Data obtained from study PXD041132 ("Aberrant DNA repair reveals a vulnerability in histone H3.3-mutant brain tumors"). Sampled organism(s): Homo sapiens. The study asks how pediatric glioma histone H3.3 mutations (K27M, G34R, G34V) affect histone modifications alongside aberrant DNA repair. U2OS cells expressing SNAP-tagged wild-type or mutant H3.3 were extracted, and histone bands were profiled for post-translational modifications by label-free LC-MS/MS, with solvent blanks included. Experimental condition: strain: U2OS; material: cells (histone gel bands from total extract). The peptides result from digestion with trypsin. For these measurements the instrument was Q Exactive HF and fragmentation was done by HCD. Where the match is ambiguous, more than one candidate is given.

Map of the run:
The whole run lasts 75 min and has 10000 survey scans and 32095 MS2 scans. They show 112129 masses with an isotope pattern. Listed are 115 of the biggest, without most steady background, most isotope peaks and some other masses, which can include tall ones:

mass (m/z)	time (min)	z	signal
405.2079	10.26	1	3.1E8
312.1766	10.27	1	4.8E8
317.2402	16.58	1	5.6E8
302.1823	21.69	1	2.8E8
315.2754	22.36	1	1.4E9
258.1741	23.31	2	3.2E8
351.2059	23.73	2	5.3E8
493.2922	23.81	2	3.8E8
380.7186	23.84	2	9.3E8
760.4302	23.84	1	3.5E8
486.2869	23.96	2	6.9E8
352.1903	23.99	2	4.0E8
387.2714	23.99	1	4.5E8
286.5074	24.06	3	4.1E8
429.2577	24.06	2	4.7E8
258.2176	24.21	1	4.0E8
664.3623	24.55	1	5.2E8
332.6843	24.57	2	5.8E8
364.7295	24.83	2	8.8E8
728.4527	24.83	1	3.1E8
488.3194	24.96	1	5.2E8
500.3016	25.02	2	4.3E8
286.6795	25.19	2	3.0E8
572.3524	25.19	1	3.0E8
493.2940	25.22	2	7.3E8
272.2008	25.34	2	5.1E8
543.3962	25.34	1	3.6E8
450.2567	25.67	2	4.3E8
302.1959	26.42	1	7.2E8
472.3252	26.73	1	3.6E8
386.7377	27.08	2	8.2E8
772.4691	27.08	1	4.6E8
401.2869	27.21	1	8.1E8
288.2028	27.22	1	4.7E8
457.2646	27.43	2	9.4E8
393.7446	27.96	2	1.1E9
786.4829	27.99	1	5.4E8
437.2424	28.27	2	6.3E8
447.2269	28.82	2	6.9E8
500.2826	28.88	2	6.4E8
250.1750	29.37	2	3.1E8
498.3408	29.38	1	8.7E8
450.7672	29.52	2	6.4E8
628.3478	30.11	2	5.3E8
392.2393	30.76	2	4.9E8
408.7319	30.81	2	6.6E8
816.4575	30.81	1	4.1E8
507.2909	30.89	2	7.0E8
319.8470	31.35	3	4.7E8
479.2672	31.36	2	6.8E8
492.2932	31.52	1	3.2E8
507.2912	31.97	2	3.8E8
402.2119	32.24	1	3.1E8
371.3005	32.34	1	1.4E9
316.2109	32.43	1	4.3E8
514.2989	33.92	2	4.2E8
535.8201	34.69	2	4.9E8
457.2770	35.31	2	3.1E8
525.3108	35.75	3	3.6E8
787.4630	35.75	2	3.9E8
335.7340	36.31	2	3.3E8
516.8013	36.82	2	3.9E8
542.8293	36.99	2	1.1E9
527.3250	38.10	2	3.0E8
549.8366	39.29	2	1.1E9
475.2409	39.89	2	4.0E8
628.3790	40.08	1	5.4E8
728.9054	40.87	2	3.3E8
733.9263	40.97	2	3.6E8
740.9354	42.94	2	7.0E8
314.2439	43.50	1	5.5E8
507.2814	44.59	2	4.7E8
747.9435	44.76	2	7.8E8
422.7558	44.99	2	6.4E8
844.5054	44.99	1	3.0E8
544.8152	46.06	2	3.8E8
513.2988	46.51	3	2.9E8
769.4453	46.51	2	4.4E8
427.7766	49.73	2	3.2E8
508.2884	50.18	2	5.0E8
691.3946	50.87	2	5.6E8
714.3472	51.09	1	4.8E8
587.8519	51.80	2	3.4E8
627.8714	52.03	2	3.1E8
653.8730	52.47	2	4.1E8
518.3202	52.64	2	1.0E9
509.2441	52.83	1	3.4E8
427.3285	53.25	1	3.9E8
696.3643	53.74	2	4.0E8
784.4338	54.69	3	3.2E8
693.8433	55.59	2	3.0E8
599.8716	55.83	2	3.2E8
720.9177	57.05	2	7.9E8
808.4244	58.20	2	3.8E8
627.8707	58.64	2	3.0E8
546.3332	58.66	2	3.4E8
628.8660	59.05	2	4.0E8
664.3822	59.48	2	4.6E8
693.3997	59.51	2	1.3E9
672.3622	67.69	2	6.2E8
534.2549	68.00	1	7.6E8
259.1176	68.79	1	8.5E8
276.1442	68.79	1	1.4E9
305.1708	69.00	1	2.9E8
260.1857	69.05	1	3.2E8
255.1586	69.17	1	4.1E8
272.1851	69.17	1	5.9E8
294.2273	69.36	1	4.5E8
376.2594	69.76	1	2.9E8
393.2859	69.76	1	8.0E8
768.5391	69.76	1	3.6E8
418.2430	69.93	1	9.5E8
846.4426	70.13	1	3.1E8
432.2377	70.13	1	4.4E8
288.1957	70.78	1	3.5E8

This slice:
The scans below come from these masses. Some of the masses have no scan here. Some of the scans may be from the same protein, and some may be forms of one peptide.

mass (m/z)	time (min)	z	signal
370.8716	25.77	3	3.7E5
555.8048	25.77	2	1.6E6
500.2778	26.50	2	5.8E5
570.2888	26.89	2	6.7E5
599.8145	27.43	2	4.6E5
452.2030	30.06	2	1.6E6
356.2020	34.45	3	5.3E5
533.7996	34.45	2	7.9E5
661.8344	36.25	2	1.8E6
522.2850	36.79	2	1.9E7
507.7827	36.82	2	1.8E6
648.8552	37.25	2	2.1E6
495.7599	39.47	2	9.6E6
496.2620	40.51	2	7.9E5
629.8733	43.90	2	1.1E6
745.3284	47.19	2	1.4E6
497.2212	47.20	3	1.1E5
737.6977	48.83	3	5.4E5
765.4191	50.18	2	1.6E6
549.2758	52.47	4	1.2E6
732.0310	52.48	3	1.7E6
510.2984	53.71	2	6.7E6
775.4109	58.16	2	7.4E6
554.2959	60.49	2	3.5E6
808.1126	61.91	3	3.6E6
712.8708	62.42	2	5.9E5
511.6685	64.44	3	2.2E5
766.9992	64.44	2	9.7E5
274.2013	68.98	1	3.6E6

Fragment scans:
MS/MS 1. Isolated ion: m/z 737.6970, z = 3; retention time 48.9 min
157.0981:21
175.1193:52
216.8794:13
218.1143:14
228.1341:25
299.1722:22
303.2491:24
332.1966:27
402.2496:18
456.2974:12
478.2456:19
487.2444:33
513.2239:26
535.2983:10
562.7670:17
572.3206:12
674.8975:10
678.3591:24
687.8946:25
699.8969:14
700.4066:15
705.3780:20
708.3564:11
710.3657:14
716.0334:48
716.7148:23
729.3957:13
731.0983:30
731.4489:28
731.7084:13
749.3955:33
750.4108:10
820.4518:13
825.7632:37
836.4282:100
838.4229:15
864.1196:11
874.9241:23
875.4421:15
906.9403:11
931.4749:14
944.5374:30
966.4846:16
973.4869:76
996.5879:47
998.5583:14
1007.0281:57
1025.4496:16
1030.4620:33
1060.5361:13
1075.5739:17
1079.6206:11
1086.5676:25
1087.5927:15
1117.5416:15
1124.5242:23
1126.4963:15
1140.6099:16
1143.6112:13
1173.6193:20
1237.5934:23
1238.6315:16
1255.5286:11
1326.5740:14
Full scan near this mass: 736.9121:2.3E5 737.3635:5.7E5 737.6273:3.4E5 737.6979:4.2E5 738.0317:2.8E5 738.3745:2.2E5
Peptide: K[+56.0262]NVHM[+15.9949]NDNVLHSAFEVGAR isolated at M+1 (prob. 0.70); else [+56.0262]-KNVHM[+15.9949]NDNVLHSAFEVGAR isolated at M+1 (prob. 0.05); else something unlisted (prob. 0.25)
The fragments leave the site open.
Peak assignments, assuming the first: 836.4282 y8+, 973.4869 y9+, 175.1193 y1+, 716.0334 precursor-CH4SO+++, 487.2444 y9++, 749.3955 y7+, 513.2239 b8++, 1086.5676 y10+, 228.1341 internal VGA, 678.3591 y6+, 1237.5934 b10+, 1124.5242 b9+, 874.9241 y16-CH4SO++, 299.1722 b2+, 478.2456 y9-H2O++, 402.2496 y4+, 562.7670 b9++, 1025.4496 b8+, 906.9403 y16++, 535.2983 b4+

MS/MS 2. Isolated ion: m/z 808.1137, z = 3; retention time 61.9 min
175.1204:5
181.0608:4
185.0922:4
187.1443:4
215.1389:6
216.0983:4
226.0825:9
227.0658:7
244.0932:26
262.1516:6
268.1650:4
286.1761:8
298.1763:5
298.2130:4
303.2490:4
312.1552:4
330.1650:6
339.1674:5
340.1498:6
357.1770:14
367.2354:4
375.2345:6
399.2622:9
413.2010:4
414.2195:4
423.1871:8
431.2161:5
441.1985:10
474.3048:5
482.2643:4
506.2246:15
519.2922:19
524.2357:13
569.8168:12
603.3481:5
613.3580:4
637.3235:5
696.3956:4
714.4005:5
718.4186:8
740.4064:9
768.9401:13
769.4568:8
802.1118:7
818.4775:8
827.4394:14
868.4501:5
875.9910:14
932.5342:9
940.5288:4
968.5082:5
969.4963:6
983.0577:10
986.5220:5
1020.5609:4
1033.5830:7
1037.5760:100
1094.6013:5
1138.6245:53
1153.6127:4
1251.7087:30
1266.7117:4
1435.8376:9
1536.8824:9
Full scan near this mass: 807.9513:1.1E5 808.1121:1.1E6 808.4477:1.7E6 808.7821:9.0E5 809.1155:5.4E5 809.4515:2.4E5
Peptide: QDLTTLDVTK[+56.0262]LTPLSHEVISR (prob. 0.90)
Peak assignments: 1037.5760 y9+, 1138.6245 y10+, 1251.7087 y11+, 244.0932 b2+, 519.2922 y9++, 357.1770 b3+, 827.4394 y7+, 875.9910 y15++, 768.9401 y13++, 569.8168 y10++, 441.1985 b4-NH3+, 983.0577 y17++, 226.0825 b2-H2O+, 1435.8376 y12+, 932.5342 y16++, 740.4064 y6+, 399.2622 internal TK[+56.0262]L, 1536.8824 y13+, 818.4775 y14++, 718.4186 y12++, 286.1761 internal TK[+56.0262], 1033.5830 y18++, 227.0658 b2-NH3+, 802.1118 precursor-H2O+++, 215.1389 internal LT, 330.1650 internal DLT, 969.4963 b9-H2O+, 340.1498 b3-NH3+, 262.1516 y2+, 375.2345 y3+, 603.3481 y5+, 175.1204 y1+, 474.3048 y4+, 339.1674 b3-H2O+, 868.4501 b8-H2O+, 298.1763 internal PLS, 431.2161 internal DLTT, 216.0983 a2+, 940.5288 y8+, 187.1443 internal LT-CO, 414.2195 y7++, 312.1552 internal DLT-H2O, 298.2130 internal K[+56.0262]L, 1153.6127 b10-H2O+, 268.1650 internal TK[+56.0262]-H2O

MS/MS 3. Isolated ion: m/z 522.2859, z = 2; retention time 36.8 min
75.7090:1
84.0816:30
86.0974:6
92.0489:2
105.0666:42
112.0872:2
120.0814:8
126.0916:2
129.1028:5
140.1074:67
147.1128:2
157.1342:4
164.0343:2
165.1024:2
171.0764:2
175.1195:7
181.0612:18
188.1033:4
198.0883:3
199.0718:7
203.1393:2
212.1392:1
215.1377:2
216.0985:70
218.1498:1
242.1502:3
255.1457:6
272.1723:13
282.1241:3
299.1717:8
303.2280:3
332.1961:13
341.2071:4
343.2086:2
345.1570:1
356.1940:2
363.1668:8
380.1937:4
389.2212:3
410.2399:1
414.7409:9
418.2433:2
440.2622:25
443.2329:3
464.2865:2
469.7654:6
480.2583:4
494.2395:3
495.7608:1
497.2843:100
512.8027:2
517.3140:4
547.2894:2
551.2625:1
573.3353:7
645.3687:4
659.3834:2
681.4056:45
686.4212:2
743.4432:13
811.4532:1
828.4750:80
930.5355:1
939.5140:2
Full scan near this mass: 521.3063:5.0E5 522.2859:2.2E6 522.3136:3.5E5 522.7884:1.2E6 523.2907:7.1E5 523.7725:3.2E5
Peptide: SQFK[+56.0262]GPAPR (prob. 0.90)
Peak assignments: 497.2843 y5+, 828.4750 y7+, 216.0985 b2+, 681.4056 y6+, 440.2622 y4+, 272.1723 y2+, 332.1961 internal FK[+56.0262], 414.7409 y7++, 120.0814 immonium F, 363.1668 b3+, 175.1195 y1+, 199.0718 b2-NH3+, 255.1457 y2-NH3+, 341.2071 y6++, 188.1033 a2+, 480.2583 y5-NH3+, 198.0883 b2-H2O+, 242.1502 internal K[+56.0262]G, 389.2212 internal FK[+56.0262]G, 343.2086 y3+, 939.5140 y8-NH3+, 547.2894 b4+, 112.0872 immonium R-NH3, 345.1570 b3-H2O+, 811.4532 y7-NH3+, 410.2399 internal K[+56.0262]GPA

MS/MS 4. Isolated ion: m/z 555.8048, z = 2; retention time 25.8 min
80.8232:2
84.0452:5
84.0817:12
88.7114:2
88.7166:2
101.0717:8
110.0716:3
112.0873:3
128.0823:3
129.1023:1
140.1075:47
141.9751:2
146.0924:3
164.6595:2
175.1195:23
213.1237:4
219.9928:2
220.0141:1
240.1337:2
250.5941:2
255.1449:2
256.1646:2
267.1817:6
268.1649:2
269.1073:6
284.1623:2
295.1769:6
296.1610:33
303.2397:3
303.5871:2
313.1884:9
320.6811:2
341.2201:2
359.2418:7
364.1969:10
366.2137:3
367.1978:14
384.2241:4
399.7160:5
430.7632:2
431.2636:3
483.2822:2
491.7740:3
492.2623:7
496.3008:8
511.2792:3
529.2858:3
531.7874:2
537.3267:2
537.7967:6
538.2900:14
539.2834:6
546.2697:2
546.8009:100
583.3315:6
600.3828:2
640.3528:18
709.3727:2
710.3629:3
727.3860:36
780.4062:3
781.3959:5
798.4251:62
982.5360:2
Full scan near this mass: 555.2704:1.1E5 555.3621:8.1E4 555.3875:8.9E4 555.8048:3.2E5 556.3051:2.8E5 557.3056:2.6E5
Peptide: QK[+56.0262]ASGSHK[+56.0262]R (prob. 0.90)
Peak assignments: 546.8009 precursor-H2O++, 798.4251 y7+, 727.3860 y6+, 296.1610 b2-NH3+, 175.1195 y1+, 640.3528 y5+, 367.1978 b3-NH3+, 364.1969 y6++, 313.1884 b2+, 101.0717 a1+, 496.3008 y3+, 359.2418 y2+, 295.1769 b2-H2O+, 583.3315 y4+, 781.3959 y7-NH3+, 399.7160 y7++, 84.0452 immonium Q-NH3, 384.2241 b3+, 491.7740 y8++, 710.3629 y6-NH3+, 366.2137 b3-H2O+, 780.4062 y7-H2O+, 110.0716 immonium H, 112.0873 immonium R-NH3, 982.5360 y8+, 320.6811 y5++, 256.1646 internal K[+56.0262]A, 709.3727 y6-H2O+

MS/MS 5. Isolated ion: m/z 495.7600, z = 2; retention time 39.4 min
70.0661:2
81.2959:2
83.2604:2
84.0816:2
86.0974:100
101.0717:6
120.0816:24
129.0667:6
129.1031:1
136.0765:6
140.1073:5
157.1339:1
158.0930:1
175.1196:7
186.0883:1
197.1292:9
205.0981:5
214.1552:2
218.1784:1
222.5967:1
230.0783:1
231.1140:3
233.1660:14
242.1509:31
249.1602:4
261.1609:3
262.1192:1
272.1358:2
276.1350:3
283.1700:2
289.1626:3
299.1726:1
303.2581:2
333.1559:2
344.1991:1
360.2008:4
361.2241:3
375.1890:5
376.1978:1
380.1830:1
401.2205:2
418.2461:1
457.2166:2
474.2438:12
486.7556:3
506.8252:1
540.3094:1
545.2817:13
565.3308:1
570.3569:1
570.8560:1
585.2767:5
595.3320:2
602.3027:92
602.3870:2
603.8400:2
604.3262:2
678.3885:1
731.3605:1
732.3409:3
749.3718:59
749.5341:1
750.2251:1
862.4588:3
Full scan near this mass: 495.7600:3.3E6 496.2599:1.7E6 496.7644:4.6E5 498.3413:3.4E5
Peptide: GALFGANANR (prob. 0.99)
Peak assignments: 86.0974 immonium L/I, 602.3027 y6+, 749.3718 y7+, 242.1509 b3+, 120.0816 immonium F, 233.1660 internal LF-CO, 545.2817 y5+, 474.2438 y4+, 175.1196 y1+, 129.0667 b2+, 101.0717 a2+, 375.1890 y7++, 585.2767 y6-NH3+, 205.0981 internal FG, 360.2008 y3+, 732.3409 y7-NH3+, 862.4588 y8+, 289.1626 y2+, 261.1609 internal LF, 486.7556 precursor-H2O++, 276.1350 internal FGA, 272.1358 y2-NH3+, 457.2166 y4-NH3+, 214.1552 a3+, 186.0883 internal AN, 158.0930 y1-NH3+

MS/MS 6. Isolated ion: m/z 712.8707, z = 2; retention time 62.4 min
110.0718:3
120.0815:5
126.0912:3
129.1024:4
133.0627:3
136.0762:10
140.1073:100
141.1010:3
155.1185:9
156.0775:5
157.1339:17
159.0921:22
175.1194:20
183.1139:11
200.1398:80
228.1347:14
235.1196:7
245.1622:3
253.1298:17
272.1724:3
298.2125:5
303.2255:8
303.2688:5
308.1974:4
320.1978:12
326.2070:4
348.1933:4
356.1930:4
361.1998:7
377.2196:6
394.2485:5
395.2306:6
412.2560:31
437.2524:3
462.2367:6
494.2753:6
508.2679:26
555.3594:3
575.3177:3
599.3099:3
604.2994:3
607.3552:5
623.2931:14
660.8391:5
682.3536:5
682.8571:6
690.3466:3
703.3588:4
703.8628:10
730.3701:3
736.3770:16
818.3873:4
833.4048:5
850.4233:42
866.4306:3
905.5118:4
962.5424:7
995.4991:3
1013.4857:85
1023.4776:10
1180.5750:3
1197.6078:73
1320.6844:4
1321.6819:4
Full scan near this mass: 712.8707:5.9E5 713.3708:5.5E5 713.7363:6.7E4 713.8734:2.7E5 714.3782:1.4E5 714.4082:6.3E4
Peptide: NIK[+56.0262]YNLDFWR (prob. 0.90)
Peak assignments: 1013.4857 y7+, 200.1398 a2+, 1197.6078 y8+, 850.4233 y6+, 412.2560 b3+, 508.2679 y3+, 159.0921 immonium W, 175.1194 y1+, 736.3770 y5+, 228.1347 b2+, 623.2931 y4+, 320.1978 internal K[+56.0262]Y-CO, 703.8628 precursor-H2O++, 136.0762 immonium Y, 361.1998 y2+, 395.2306 b3-NH3+, 462.2367 internal K[+56.0262]YN, 394.2485 b3-H2O+, 120.0815 immonium F, 298.2125 internal IK[+56.0262], 348.1933 internal K[+56.0262]Y, 599.3099 y8++, 1180.5750 y8-NH3+, 575.3177 b4+

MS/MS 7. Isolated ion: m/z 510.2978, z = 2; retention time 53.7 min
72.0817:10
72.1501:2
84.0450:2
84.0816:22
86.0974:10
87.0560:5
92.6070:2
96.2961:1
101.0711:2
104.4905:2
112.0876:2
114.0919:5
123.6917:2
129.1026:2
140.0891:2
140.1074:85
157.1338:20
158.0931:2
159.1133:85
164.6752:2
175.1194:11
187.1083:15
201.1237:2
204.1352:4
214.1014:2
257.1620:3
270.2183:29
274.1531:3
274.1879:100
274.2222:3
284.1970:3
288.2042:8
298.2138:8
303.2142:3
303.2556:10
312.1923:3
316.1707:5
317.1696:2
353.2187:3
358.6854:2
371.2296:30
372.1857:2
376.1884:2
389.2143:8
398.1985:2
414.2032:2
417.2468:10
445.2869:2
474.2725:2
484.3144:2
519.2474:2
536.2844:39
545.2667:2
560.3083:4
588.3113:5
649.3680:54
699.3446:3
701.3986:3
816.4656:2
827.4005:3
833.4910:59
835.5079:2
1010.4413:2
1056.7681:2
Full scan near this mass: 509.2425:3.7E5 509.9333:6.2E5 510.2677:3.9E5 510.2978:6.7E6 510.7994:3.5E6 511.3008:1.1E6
Peptide: SVK[+56.0262]IFDVR (prob. 0.90)
Peak assignments: 274.1879 y2+, 159.1133 a2+, 833.4910 y6+, 649.3680 y5+, 536.2844 y4+, 371.2296 b3+, 270.2183 internal K[+56.0262]I-CO, 187.1083 b2+, 175.1194 y1+, 86.0974 immonium L/I, 72.0817 immonium V, 417.2468 y6++, 298.2138 internal K[+56.0262]I, 389.2143 y3+, 560.3083 internal K[+56.0262]IFD, 353.2187 b3-H2O+, 257.1620 y2-NH3+, 284.1970 internal VK[+56.0262], 372.1857 y3-NH3+, 484.3144 b4+, 376.1884 internal IFD, 158.0931 y1-NH3+, 816.4656 y6-NH3+, 112.0876 immonium R-NH3

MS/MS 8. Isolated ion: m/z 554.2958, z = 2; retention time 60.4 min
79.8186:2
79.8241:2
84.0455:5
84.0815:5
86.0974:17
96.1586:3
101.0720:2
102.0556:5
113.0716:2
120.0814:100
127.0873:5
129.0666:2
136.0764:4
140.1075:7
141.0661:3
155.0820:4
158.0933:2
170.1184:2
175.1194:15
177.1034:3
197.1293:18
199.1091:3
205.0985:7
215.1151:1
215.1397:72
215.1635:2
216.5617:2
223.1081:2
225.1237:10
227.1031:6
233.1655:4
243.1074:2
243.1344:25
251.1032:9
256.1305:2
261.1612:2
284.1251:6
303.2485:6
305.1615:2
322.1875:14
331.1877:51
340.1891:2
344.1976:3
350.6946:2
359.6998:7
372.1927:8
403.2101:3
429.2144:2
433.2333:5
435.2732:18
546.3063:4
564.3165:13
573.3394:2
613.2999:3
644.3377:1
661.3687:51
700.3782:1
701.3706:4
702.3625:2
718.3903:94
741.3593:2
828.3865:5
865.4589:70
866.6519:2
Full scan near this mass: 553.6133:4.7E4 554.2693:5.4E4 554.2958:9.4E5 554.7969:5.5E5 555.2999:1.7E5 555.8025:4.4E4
Peptide: ELFGPELFR (prob. 0.99)
Peak assignments: 120.0814 immonium F, 718.3903 y6+, 215.1397 a2+, 865.4589 y7+, 661.3687 y5+, 331.1877 y5++, 243.1344 b2+, 435.2732 y3+, 86.0974 immonium L/I, 175.1194 y1+, 322.1875 y2+, 564.3165 y4+, 225.1237 b2-H2O+, 372.1927 b3-H2O+, 359.6998 y6++, 205.0985 internal FG, 227.1031 internal PE, 284.1251 internal GPE, 102.0556 a1+, 84.0455 immonium E-H2O, 433.2333 y7++, 127.0873 internal GP-CO, 701.3706 y6-NH3+, 155.0820 internal GP, 546.3063 y4-H2O+, 233.1655 internal LF-CO, 177.1034 internal FG-CO, 199.1091 internal PE-CO, 340.1891 internal PEL, 350.6946 y6-H2O++, 305.1615 y2-NH3+, 429.2144 b4-H2O+, 261.1612 internal LF, 158.0933 y1-NH3+, 700.3782 y6-H2O+, 644.3377 y5-NH3+

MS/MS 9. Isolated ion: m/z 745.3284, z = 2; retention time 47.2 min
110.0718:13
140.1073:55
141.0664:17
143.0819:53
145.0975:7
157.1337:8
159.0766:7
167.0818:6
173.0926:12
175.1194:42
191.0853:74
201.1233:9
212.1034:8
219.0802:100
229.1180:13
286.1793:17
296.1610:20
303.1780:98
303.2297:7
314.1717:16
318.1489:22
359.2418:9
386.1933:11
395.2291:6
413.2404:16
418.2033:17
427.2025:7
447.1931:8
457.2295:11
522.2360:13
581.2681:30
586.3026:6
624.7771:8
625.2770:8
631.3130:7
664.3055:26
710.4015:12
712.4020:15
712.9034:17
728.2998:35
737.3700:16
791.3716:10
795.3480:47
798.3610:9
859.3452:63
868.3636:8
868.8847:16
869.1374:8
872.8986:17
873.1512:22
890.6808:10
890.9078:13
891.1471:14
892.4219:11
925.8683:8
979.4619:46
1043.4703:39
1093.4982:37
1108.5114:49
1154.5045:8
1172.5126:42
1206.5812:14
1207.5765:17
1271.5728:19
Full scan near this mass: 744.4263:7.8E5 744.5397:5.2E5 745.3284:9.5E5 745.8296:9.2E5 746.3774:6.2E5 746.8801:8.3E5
Peptide: SMVEK[+56.0262]MM[+15.9949]YDQR (prob. 0.85); else something unlisted (prob. 0.15)
Peak assignments: 219.0802 b2+, 303.1780 y2+, 191.0853 a2+, 859.3452 y6+, 1108.5114 y8-CH4SO+, 795.3480 y6-CH4SO+, 979.4619 y7-CH4SO+, 175.1194 y1+, 1172.5126 y8+, 1043.4703 y7+, 728.2998 y5+, 581.2681 y4+, 664.3055 y5-CH4SO+, 318.1489 b3+, 296.1610 internal EK[+56.0262]-H2O, 1271.5728 y9+, 286.1793 internal EK[+56.0262]-CO, 1207.5765 y9-CH4SO+, 418.2033 y3+, 314.1717 internal EK[+56.0262], 413.2404 internal VEK[+56.0262], 229.1180 internal VE, 522.2360 y7++, 201.1233 internal VE-CO, 447.1931 b4+, 1154.5045 y8-H2O+, 631.3130 b5+, 395.2291 internal VEK[+56.0262]-H2O

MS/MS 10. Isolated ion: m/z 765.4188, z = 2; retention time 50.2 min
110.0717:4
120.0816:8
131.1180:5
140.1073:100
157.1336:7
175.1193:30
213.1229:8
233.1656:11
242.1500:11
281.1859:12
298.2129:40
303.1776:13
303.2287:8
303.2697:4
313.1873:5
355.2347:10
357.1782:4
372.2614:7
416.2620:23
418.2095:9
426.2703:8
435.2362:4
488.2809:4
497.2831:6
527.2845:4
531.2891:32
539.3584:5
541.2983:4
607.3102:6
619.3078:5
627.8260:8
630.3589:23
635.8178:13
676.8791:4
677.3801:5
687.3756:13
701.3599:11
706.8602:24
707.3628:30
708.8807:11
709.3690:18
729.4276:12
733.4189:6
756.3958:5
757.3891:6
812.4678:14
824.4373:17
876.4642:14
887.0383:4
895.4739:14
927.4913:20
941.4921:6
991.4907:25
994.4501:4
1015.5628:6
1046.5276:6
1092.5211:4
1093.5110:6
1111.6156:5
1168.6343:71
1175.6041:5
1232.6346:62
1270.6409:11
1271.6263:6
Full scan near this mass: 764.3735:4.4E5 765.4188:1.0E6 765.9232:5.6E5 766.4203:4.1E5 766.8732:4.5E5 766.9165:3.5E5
Peptide: LK[+56.0262]GK[+56.0262]DM[+15.9949]VVDIQR (prob. 0.90)
Peak assignments: 1168.6343 y10-CH4SO+, 1232.6346 y10+, 298.2129 b2+, 531.2891 y4+, 175.1193 y1+, 991.4907 y8+, 630.3589 y5+, 416.2620 y3+, 927.4913 y8-CH4SO+, 812.4678 y7-CH4SO+, 876.4642 y7+, 303.1776 y2+, 729.4276 y6+, 281.1859 b2-NH3+, 708.8807 y11++, 355.2347 b3+, 426.2703 internal K[+56.0262]GK[+56.0262], 733.4189 precursor-CH4SO++, 677.3801 y11-CH4SO++ M+1, 1175.6041 y9+, 539.3584 b4+, 1111.6156 y9-CH4SO+, 357.1782 internal GK[+56.0262]D, 676.8791 y11-CH4SO++, 541.2983 internal K[+56.0262]GK[+56.0262]D

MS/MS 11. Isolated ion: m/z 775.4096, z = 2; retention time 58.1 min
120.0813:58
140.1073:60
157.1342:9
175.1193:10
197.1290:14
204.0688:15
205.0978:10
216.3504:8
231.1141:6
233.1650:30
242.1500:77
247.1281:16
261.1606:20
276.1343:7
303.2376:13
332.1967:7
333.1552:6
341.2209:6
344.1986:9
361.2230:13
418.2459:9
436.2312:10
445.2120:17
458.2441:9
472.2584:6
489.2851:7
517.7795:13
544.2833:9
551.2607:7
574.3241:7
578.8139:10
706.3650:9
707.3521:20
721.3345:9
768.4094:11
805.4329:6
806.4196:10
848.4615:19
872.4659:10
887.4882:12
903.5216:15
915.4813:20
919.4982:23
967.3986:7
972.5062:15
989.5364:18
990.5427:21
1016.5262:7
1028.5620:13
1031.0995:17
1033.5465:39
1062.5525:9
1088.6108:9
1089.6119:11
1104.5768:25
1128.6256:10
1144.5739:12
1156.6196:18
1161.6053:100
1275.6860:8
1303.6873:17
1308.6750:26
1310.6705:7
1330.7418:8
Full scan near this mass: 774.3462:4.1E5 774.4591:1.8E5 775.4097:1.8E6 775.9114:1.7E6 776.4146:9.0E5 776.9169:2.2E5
Relative to scan 5, this peptide measures about 559.30 Da heavier. Shared peaks include that scan's b3+. Moved by the same mass: scan 5's y2+ to 848.4615 (y6+ here), y3+ to 919.4982 (y7+ here), y4+ to 1033.5465 (y8+ here), y5+ to 1104.5768 (y9+ here), y6+ to 1161.6053 (y10+ here).
Peptide: GALFGANANRK[+56.0262]FLD (prob. 0.90)
Peak assignments: 1161.6053 y10+, 242.1500 b3+, 120.0813 immonium F, 1033.5465 y8+, 233.1650 internal LF-CO, 1308.6750 y11+, 1104.5768 y9+, 919.4982 y7+, 261.1606 internal LF, 848.4615 y6+, 1156.6196 b11+, 1303.6873 b12+, 247.1281 y2+, 972.5062 b10+, 1144.5739 y10-NH3+, 578.8139 b11++, 1128.6256 a11+, 205.0978 internal FG, 544.2833 y9-NH3++, 1275.6860 a12+, 332.1967 internal K[+56.0262]F, 276.1343 internal FGA

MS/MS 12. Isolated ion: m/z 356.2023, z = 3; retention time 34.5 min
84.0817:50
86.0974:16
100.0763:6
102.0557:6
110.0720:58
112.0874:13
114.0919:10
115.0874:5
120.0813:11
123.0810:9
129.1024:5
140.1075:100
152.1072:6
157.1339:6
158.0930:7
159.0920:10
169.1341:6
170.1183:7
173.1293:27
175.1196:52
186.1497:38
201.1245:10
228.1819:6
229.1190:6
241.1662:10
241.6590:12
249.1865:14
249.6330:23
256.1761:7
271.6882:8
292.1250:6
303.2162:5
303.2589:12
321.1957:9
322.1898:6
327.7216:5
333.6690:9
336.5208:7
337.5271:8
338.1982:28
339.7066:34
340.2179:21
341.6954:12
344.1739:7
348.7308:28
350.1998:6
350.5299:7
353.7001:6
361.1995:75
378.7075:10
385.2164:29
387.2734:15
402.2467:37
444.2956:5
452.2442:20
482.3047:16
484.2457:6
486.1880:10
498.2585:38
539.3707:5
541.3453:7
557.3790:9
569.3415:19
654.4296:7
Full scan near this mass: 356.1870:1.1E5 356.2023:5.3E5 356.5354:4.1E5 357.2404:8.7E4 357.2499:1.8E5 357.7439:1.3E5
Peptide: RVEK[+56.0262]HWR (prob. 0.90)
Peak assignments: 361.1995 y2+, 110.0720 immonium H, 175.1196 y1+, 498.2585 y3+, 385.2164 b3+, 249.6330 y3++, 569.3415 b4+, 112.0874 immonium R-NH3, 341.6954 y4++, 159.0920 immonium W, 158.0930 y1-NH3+, 350.5299 precursor-NH3+++, 344.1739 y2-NH3+, 256.1761 b2+, 541.3453 a4+, 353.7001 b5++, 350.1998 precursor-H2O+++, 102.0557 immonium E, 228.1819 a2+

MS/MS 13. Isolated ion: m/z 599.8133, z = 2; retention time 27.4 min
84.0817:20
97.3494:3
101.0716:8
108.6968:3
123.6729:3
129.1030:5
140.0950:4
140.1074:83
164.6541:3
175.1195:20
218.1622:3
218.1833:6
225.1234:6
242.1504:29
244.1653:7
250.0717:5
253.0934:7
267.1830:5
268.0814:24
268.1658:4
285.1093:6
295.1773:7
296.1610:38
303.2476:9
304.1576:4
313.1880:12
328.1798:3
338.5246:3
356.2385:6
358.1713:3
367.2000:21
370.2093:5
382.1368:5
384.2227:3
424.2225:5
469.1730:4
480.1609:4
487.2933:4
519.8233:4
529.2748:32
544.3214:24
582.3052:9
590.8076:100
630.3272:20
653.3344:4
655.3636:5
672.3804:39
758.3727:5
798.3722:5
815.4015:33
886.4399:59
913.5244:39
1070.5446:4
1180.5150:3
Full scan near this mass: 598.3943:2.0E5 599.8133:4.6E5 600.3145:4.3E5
Peptide: QK[+56.0262]AGQTPQER (prob. 0.90)
Peak assignments: 590.8076 precursor-H2O++, 886.4399 y8+, 296.1610 b2-NH3+, 815.4015 y7+, 529.2748 y4+, 367.2000 b3-NH3+, 175.1195 y1+, 630.3272 y5+, 313.1880 b2+, 101.0716 a1+, 295.1773 b2-H2O+, 424.2225 b4-NH3+, 758.3727 y6+, 798.3722 y7-NH3+, 304.1576 y2+, 653.3344 b6-NH3+, 1070.5446 y9+, 384.2227 b3+, 358.1713 internal AGQT

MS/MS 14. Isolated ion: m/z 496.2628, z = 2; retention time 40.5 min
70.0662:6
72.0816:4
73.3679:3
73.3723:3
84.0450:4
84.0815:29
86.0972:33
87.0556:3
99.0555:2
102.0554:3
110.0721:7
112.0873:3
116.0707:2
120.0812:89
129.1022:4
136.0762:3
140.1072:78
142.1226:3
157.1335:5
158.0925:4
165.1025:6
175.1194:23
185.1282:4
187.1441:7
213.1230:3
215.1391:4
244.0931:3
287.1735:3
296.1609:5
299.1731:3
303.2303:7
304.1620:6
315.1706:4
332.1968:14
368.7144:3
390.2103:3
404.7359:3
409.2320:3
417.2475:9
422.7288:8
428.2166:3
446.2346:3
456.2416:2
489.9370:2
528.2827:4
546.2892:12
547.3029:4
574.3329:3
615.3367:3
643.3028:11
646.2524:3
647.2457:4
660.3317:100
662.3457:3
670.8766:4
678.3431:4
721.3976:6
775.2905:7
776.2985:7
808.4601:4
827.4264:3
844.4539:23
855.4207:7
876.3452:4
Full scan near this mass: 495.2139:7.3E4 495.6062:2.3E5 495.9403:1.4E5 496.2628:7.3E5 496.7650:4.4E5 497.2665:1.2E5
Peptide: FK[+56.0262]NELER (prob. 0.90)
Peak assignments: 660.3317 y5+, 120.0812 immonium F, 86.0972 immonium L/I, 175.1194 y1+, 844.4539 y6+, 332.1968 b2+, 546.2892 y4+, 643.3028 y5-NH3+, 417.2475 y3+, 422.7288 y6++, 304.1620 y2+, 528.2827 y4-H2O+, 315.1706 b2-NH3+, 158.0925 y1-NH3+, 84.0450 immonium E-H2O, 102.0554 immonium E, 299.1731 internal K[+56.0262]N, 87.0556 immonium N, 827.4264 y6-NH3+, 244.0931 internal NE, 112.0873 immonium R-NH3, 428.2166 internal K[+56.0262]NE

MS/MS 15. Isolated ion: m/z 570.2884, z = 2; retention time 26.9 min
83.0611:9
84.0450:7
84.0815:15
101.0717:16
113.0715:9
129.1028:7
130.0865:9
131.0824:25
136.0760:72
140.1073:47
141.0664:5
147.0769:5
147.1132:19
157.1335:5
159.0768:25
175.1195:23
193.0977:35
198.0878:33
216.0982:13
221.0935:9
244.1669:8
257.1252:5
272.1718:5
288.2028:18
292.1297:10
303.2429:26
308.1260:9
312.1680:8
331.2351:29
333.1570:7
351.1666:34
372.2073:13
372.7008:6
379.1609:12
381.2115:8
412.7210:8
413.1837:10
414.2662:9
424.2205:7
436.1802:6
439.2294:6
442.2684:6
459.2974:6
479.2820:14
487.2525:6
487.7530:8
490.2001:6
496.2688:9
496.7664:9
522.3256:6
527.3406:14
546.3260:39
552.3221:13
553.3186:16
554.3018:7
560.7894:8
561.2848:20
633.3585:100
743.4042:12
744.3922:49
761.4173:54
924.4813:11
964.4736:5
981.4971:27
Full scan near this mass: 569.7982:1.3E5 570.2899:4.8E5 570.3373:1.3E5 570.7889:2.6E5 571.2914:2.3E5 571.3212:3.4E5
Peptide: ASGYQSSQK[+56.0262]K (prob. 0.90)
Peak assignments: 633.3585 y5+, 136.0760 immonium Y, 761.4173 y6+, 744.3922 y6-NH3+, 546.3260 y4+, 193.0977 internal GY-CO, 351.1666 a4+, 198.0878 b3-H2O+, 331.2351 y2+, 981.4971 y8+, 131.0824 a2+, 159.0768 b2+, 561.2848 precursor-H2O++, 147.1132 y1+, 101.0717 immonium Q, 84.0815 immonium K-NH3, 372.2073 y6-H2O++, 216.0982 b3+, 379.1609 b4+, 743.4042 y6-H2O+, 924.4813 y7+, 292.1297 internal YQ, 221.0935 internal GY, 130.0865 y1-NH3+, 308.1260 internal SGY, 381.2115 y6++, 129.1028 y1-H2O+, 84.0450 immonium Q-NH3, 436.1802 internal SGYQ, 487.2525 internal SSQK[+56.0262], 459.2974 y3+, 372.7008 y6-NH3++, 442.2684 y3-NH3+, 141.0664 b2-H2O+, 964.4736 y8-NH3+

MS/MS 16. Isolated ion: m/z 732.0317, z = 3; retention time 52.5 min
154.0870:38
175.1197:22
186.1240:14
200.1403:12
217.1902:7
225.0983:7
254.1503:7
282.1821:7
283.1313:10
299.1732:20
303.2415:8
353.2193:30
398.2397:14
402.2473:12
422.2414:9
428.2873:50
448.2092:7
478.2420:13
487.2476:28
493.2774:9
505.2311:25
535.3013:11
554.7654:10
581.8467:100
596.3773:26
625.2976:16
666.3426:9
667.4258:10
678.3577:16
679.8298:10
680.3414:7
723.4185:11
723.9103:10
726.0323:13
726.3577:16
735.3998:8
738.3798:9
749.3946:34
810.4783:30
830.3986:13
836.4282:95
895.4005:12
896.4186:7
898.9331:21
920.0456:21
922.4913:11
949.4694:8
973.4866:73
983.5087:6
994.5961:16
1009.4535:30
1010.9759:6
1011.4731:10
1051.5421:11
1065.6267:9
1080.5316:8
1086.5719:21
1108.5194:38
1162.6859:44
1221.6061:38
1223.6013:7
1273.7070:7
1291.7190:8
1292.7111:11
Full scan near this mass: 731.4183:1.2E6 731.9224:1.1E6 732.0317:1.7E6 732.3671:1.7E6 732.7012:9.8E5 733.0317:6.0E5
Peptide: K[+56.0262]NVHMNDNVLHSAFEVGAR (prob. 0.90)
Peak assignments: 836.4282 y8+, 973.4866 y9+, 1108.5194 b9+, 1221.6061 b10+, 749.3946 y7+, 1009.4535 b8+, 487.2476 y9++, 505.2311 b8++, 175.1197 y1+, 898.9331 y16++, 1086.5719 y10+, 299.1732 b2+, 726.3577 precursor-NH3+++, 678.3577 y6+, 398.2397 b3+, 726.0323 precursor-H2O+++, 830.3986 y15++, 478.2420 y9-H2O++, 402.2473 y4+, 535.3013 b4+, 679.8298 b11++, 554.7654 b9++, 666.3426 b5+, 1080.5316 a9+, 448.2092 b7++, 225.0983 internal HS

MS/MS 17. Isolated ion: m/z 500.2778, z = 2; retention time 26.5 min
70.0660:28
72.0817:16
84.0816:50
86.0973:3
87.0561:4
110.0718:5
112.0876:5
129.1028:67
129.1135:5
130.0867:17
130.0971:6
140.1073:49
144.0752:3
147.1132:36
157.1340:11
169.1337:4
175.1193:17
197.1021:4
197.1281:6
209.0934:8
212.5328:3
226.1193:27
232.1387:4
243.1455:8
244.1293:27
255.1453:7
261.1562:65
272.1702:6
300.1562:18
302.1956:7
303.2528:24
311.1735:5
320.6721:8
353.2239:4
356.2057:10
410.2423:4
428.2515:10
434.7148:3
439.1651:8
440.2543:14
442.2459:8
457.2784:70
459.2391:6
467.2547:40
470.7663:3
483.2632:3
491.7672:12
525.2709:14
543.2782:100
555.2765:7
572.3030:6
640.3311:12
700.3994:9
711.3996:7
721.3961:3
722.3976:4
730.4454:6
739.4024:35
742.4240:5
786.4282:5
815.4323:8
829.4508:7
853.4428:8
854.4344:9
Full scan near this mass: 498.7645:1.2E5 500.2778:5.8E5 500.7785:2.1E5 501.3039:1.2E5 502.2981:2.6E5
Peptide: K[+56.0262]DKDPVNK (prob. 0.55); else [+56.0262]-KDKDPVNK (prob. 0.35)
The fragments leave the site open.
Peak assignments, assuming the first: 543.2782 b4+, 457.2784 y4+, 129.1028 y1-H2O+, 261.1562 y2+, 84.0816 immonium K-NH3, 147.1132 y1+, 739.4024 b6+, 70.0660 immonium P, 244.1293 y2-NH3+, 300.1562 b2+, 130.0867 y1-NH3+, 72.0817 immonium V, 440.2543 y4-NH3+, 525.2709 b4-H2O+, 491.7672 precursor-NH3++, 640.3311 b5+, 157.1340 a1+, 428.2515 b3+, 700.3994 y6+, 853.4428 b7+, 243.1455 y2-H2O+, 320.6721 b5++, 815.4323 y7+, 555.2765 y5-NH3+, 197.1281 internal PV, 572.3030 y5+, 311.1735 internal PVN, 87.0561 immonium N, 410.2423 b3-H2O+, 169.1337 internal PV-CO, 721.3961 b6-H2O+

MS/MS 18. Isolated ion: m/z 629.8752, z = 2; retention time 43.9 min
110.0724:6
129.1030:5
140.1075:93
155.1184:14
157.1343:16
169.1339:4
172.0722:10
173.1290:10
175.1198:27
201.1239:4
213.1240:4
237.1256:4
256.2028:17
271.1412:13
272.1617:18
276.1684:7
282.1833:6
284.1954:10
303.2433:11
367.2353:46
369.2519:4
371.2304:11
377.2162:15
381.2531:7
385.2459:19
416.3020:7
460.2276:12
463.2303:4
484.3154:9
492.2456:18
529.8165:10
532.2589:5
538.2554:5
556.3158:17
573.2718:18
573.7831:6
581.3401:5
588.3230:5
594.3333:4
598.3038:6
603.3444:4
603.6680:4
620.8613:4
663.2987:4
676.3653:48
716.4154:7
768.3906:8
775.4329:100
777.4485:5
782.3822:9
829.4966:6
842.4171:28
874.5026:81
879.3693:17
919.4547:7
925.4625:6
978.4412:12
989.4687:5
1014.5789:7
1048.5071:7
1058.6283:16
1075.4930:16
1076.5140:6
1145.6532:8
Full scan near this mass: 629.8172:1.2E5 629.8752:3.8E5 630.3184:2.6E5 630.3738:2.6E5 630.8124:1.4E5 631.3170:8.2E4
Peptide: LSK[+56.0262]VVK[+56.0262]DTTR (prob. 0.90)
Peak assignments: 775.4329 y6+, 874.5026 y7+, 676.3653 y5+, 367.2353 b3-H2O+, 175.1198 y1+, 385.2459 b3+, 272.1617 internal SK[+56.0262], 492.2456 y4+, 1058.6283 y8+, 377.2162 y3+, 371.2304 internal SK[+56.0262]V, 529.8165 y8++, 173.1290 a2+, 484.3154 b4+, 1145.6532 y9+, 276.1684 y2+, 201.1239 b2+

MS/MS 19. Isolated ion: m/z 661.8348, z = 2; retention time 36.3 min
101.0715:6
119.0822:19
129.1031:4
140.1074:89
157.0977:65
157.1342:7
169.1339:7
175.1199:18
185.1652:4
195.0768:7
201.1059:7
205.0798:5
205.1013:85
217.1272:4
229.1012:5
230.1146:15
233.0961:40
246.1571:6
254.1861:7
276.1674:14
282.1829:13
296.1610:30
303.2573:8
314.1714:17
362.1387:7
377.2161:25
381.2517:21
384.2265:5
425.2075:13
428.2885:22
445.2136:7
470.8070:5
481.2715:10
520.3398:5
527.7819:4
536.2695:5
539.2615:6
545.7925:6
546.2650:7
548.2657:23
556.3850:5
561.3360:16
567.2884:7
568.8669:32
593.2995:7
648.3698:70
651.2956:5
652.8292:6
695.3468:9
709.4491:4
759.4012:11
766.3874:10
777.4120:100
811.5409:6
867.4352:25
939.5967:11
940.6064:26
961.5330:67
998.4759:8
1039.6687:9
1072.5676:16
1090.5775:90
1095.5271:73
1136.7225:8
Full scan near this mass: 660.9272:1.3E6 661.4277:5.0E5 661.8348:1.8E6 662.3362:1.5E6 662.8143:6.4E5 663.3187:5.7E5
Peptide: TMEK[+56.0262]ESK[+56.0262]TTR (prob. 0.90)
Peak assignments: 777.4120 y6+, 1090.5775 y8+, 205.1013 a2+, 648.3698 y5+, 961.5330 y7+, 233.0961 b2+, 296.1610 internal EK[+56.0262]-H2O, 377.2161 y3+, 175.1199 y1+, 314.1714 internal EK[+56.0262], 1072.5676 y8-H2O+, 561.3360 y4+, 276.1674 y2+, 759.4012 y6-H2O+, 481.2715 y7++, 546.2650 b4+, 362.1387 b3+, 445.2136 internal MEK[+56.0262], 545.7925 y8++, 652.8292 precursor-H2O++

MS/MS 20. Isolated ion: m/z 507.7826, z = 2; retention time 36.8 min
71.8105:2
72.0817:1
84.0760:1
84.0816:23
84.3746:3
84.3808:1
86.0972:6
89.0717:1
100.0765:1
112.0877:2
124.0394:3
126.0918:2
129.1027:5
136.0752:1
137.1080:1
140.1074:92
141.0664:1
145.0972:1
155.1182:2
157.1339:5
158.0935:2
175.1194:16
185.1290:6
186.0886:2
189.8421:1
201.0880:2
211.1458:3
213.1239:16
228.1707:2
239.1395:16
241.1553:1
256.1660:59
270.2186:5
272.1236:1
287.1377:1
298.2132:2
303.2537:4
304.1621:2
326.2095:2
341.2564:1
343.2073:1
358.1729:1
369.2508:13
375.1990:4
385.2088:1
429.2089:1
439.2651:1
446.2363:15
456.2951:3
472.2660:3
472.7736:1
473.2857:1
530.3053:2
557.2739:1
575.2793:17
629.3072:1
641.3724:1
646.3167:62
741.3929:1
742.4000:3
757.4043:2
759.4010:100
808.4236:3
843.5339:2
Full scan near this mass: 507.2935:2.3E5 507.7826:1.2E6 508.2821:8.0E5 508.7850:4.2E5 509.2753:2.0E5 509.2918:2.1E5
Peptide: AK[+56.0262]LAEAAER (prob. 0.90)
Peak assignments: 759.4010 y7+, 646.3167 y6+, 256.1660 b2+, 575.2793 y5+, 175.1194 y1+, 239.1395 b2-NH3+, 446.2363 y4+, 369.2508 b3+, 86.0972 immonium L/I, 185.1290 internal LA, 270.2186 internal K[+56.0262]L-CO, 157.1339 internal LA-CO, 375.1990 y3+, 472.2660 y8++, 304.1621 y2+, 201.0880 internal AE, 228.1707 a2+, 112.0877 immonium R-NH3, 298.2132 internal K[+56.0262]L, 158.0935 y1-NH3+, 557.2739 y5-H2O+, 741.3929 y7-H2O+, 429.2089 y4-NH3+, 358.1729 y3-NH3+, 272.1236 internal AEA, 341.2564 a3+, 287.1377 y2-NH3+, 385.2088 internal LAEA

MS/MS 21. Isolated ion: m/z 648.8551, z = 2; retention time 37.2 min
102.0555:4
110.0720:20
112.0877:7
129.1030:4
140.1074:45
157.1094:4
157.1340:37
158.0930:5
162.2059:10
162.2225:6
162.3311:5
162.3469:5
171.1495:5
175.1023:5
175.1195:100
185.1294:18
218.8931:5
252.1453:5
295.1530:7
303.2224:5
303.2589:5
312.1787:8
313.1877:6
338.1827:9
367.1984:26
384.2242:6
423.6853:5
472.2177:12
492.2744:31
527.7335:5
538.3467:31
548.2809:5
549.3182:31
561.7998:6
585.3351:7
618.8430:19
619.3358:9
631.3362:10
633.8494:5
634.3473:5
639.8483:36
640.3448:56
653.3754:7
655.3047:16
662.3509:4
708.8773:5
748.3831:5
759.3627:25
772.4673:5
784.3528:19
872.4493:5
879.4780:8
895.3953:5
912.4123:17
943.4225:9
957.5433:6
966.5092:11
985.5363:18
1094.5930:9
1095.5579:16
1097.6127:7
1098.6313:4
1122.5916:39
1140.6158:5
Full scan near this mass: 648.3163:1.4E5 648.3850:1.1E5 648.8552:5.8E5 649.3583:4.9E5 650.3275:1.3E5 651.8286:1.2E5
Peptide: AIESSRDLLHR (prob. 0.99)
Peak assignments: 175.1195 y1+, 640.3448 precursor-NH3++, 1122.5916 b10+, 157.1340 a2+, 639.8483 precursor-H2O++, 538.3467 y4+, 492.2744 y8++, 759.3627 b7+, 110.0720 immonium H, 985.5363 b9+, 185.1294 b2+, 1095.5579 y9-NH3+, 966.5092 y8-NH3+, 1094.5930 a10+, 312.1787 y2+, 879.4780 y7-NH3+, 112.0877 immonium R-NH3, 295.1530 y2-NH3+, 653.3754 y5+, 561.7998 b10++, 957.5433 a9+, 548.2809 y9-NH3++, 872.4493 b8+, 158.0930 y1-NH3+, 157.1094 y1-H2O+, 102.0555 immonium E

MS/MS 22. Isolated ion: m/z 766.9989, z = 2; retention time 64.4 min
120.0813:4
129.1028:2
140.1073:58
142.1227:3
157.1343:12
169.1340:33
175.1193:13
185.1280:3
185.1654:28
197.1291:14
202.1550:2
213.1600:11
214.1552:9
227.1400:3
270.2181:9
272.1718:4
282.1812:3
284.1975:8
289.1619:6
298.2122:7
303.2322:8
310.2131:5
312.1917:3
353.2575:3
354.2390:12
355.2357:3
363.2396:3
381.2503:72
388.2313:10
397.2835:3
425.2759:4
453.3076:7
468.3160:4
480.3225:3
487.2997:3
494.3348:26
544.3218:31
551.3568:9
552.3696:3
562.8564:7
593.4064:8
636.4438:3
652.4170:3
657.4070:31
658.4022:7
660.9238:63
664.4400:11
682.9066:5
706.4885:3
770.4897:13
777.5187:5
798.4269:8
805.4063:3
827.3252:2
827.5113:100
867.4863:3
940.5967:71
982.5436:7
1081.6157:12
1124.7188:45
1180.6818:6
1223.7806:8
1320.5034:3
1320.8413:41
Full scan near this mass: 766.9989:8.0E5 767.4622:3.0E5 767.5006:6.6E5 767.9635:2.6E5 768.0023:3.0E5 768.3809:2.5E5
Peptide: VIPVK[+56.0262]LGIIGVVNR (prob. 0.90)
Peak assignments: 827.5113 y8+, 381.2503 internal PVK[+56.0262], 940.5967 y9+, 660.9238 y12++, 1124.7188 y10+, 1320.8413 y12+, 169.1340 internal PV-CO, 544.3218 y5+, 657.4070 y6+, 185.1654 a2+, 494.3348 internal IPVK[+56.0262], 197.1291 internal PV, 175.1193 y1+, 770.4897 y7+, 213.1600 b2+, 664.4400 internal PVK[+56.0262]LGI, 388.2313 y3+, 551.3568 internal PVK[+56.0262]LG, 270.2181 internal K[+56.0262]L-CO, 593.4064 b5+, 284.1975 internal VK[+56.0262], 1223.7806 y11+, 298.2122 internal K[+56.0262]L, 289.1619 y2+, 310.2131 b3+, 468.3160 internal K[+56.0262]LGI, 397.2835 internal VK[+56.0262]L, 487.2997 y4+, 355.2357 internal K[+56.0262]LG, 706.4885 b6+

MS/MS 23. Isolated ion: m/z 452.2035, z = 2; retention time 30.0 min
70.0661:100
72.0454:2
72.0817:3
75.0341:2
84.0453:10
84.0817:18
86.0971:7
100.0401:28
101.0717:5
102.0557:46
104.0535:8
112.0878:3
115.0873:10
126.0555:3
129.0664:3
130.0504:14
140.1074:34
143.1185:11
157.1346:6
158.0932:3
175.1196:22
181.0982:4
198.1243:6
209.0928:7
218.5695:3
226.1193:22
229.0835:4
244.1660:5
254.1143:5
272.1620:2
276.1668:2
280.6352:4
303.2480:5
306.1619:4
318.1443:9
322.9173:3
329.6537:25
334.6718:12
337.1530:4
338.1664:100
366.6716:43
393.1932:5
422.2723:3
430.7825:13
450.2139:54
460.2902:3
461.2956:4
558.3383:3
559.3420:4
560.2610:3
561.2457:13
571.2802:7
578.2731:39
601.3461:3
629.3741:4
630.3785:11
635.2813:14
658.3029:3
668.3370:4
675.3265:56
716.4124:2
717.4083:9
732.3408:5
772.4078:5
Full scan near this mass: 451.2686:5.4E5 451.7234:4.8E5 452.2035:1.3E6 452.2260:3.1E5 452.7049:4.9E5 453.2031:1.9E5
Peptide: [+42.0106]-GEPQGSMR (prob. 0.99)
Peak assignments: 338.1664 y6++, 70.0661 immonium P, 675.3265 y6+, 450.2139 y4+, 102.0557 immonium E, 578.2731 y5+, 100.0401 b1+, 329.6537 y6-NH3++, 175.1196 y1+, 226.1193 internal PQ, 561.2457 y5-NH3+, 84.0453 immonium E-H2O, 104.0535 immonium M, 198.1243 internal PQ-CO, 101.0717 immonium Q, 393.1932 y3+, 229.0835 b2+, 306.1619 y2+, 280.6352 y5-H2O++, 158.0932 y1-NH3+, 560.2610 y5-H2O+, 112.0878 immonium R-NH3, 658.3029 y6-NH3+, 72.0454 a1+

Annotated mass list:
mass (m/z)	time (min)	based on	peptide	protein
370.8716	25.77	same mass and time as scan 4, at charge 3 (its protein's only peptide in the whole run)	QK[+56.0262]ASGSHK[+56.0262]R	PEMT (rests on one peptide)
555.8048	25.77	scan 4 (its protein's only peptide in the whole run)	QK[+56.0262]ASGSHK[+56.0262]R	PEMT (rests on one peptide)
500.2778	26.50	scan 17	K[+56.0262]DKDPVNK (site uncertain)	RPS25
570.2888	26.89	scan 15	ASGYQSSQK[+56.0262]K	HDGF
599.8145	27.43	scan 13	QK[+56.0262]AGQTPQER	FAR1
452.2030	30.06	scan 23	[+42.0106]-GEPQGSMR	GFUS
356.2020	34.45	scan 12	RVEK[+56.0262]HWR	EIF2S3 (or a close relative)
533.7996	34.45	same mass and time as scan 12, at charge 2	RVEK[+56.0262]HWR	EIF2S3 (or a close relative)
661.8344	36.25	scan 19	TMEK[+56.0262]ESK[+56.0262]TTR	RFC4
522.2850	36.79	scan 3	SQFK[+56.0262]GPAPR	ARPC3
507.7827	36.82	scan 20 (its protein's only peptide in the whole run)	AK[+56.0262]LAEAAER	SVIP (rests on one peptide)
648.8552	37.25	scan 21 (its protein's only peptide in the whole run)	AIESSRDLLHR	LACTB (rests on one peptide)
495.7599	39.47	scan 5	GALFGANANR	ATP6V1E1
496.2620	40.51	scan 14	FK[+56.0262]NELER	EIF2S3 (or a close relative)
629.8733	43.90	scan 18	LSK[+56.0262]VVK[+56.0262]DTTR	ATP6V1E1
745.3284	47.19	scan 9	SMVEK[+56.0262]MM[+15.9949]YDQR	NUDC
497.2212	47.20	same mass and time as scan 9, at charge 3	SMVEK[+56.0262]MM[+15.9949]YDQR	NUDC
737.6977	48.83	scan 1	K[+56.0262]NVHM[+15.9949]NDNVLHSAFEVGAR isolated at M+1 (uncertain)	GFUS, if the peptide is right
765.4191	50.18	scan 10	LK[+56.0262]GK[+56.0262]DM[+15.9949]VVDIQR	NUDC
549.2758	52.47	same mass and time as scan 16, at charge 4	K[+56.0262]NVHMNDNVLHSAFEVGAR	GFUS
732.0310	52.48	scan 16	K[+56.0262]NVHMNDNVLHSAFEVGAR	GFUS
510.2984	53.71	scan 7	SVK[+56.0262]IFDVR	SEC13
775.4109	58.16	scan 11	GALFGANANRK[+56.0262]FLD	ATP6V1E1
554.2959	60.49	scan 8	ELFGPELFR	RFC4
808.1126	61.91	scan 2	QDLTTLDVTK[+56.0262]LTPLSHEVISR	EIF2S3 (or a close relative)
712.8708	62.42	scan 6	NIK[+56.0262]YNLDFWR	GFUS
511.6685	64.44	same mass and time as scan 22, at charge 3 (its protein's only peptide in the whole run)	VIPVK[+56.0262]LGIIGVVNR	DNM1L (rests on one peptide)
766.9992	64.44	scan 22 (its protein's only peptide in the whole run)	VIPVK[+56.0262]LGIIGVVNR	DNM1L (rests on one peptide)
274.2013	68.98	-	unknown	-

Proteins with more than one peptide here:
- Scans 2, 12 and 14: 3 peptides of Eukaryotic translation initiation factor 2 subunit 3 (EIF2S3, P41091). These scans cover residues 18-38, 69-75 and 446-452 of its 472 residues. Each could also come from a close relative.
- Scans 5, 11 and 18: 3 peptides of V-type proton ATPase subunit E 1 (ATP6V1E1, P36543). These scans cover residues 102-111 and 213-226 of its 226 residues.
- Scans 6, 16 and 23: 3 peptides of GDP-L-fucose synthase (GFUS, Q13630). These scans cover residues 2-9 and 79-107 of its 321 residues. Scan 1 may belong here too.
- Scans 8 and 19: 2 peptides of Replication factor C subunit 4 (RFC4, P35249). These scans cover residues 94-102 and 166-175 of its 363 residues.
- Scans 9 and 10: 2 peptides of Nuclear migration protein nudC (NUDC, Q9Y266). These scans cover residues 193-204 and 285-295 of its 331 residues.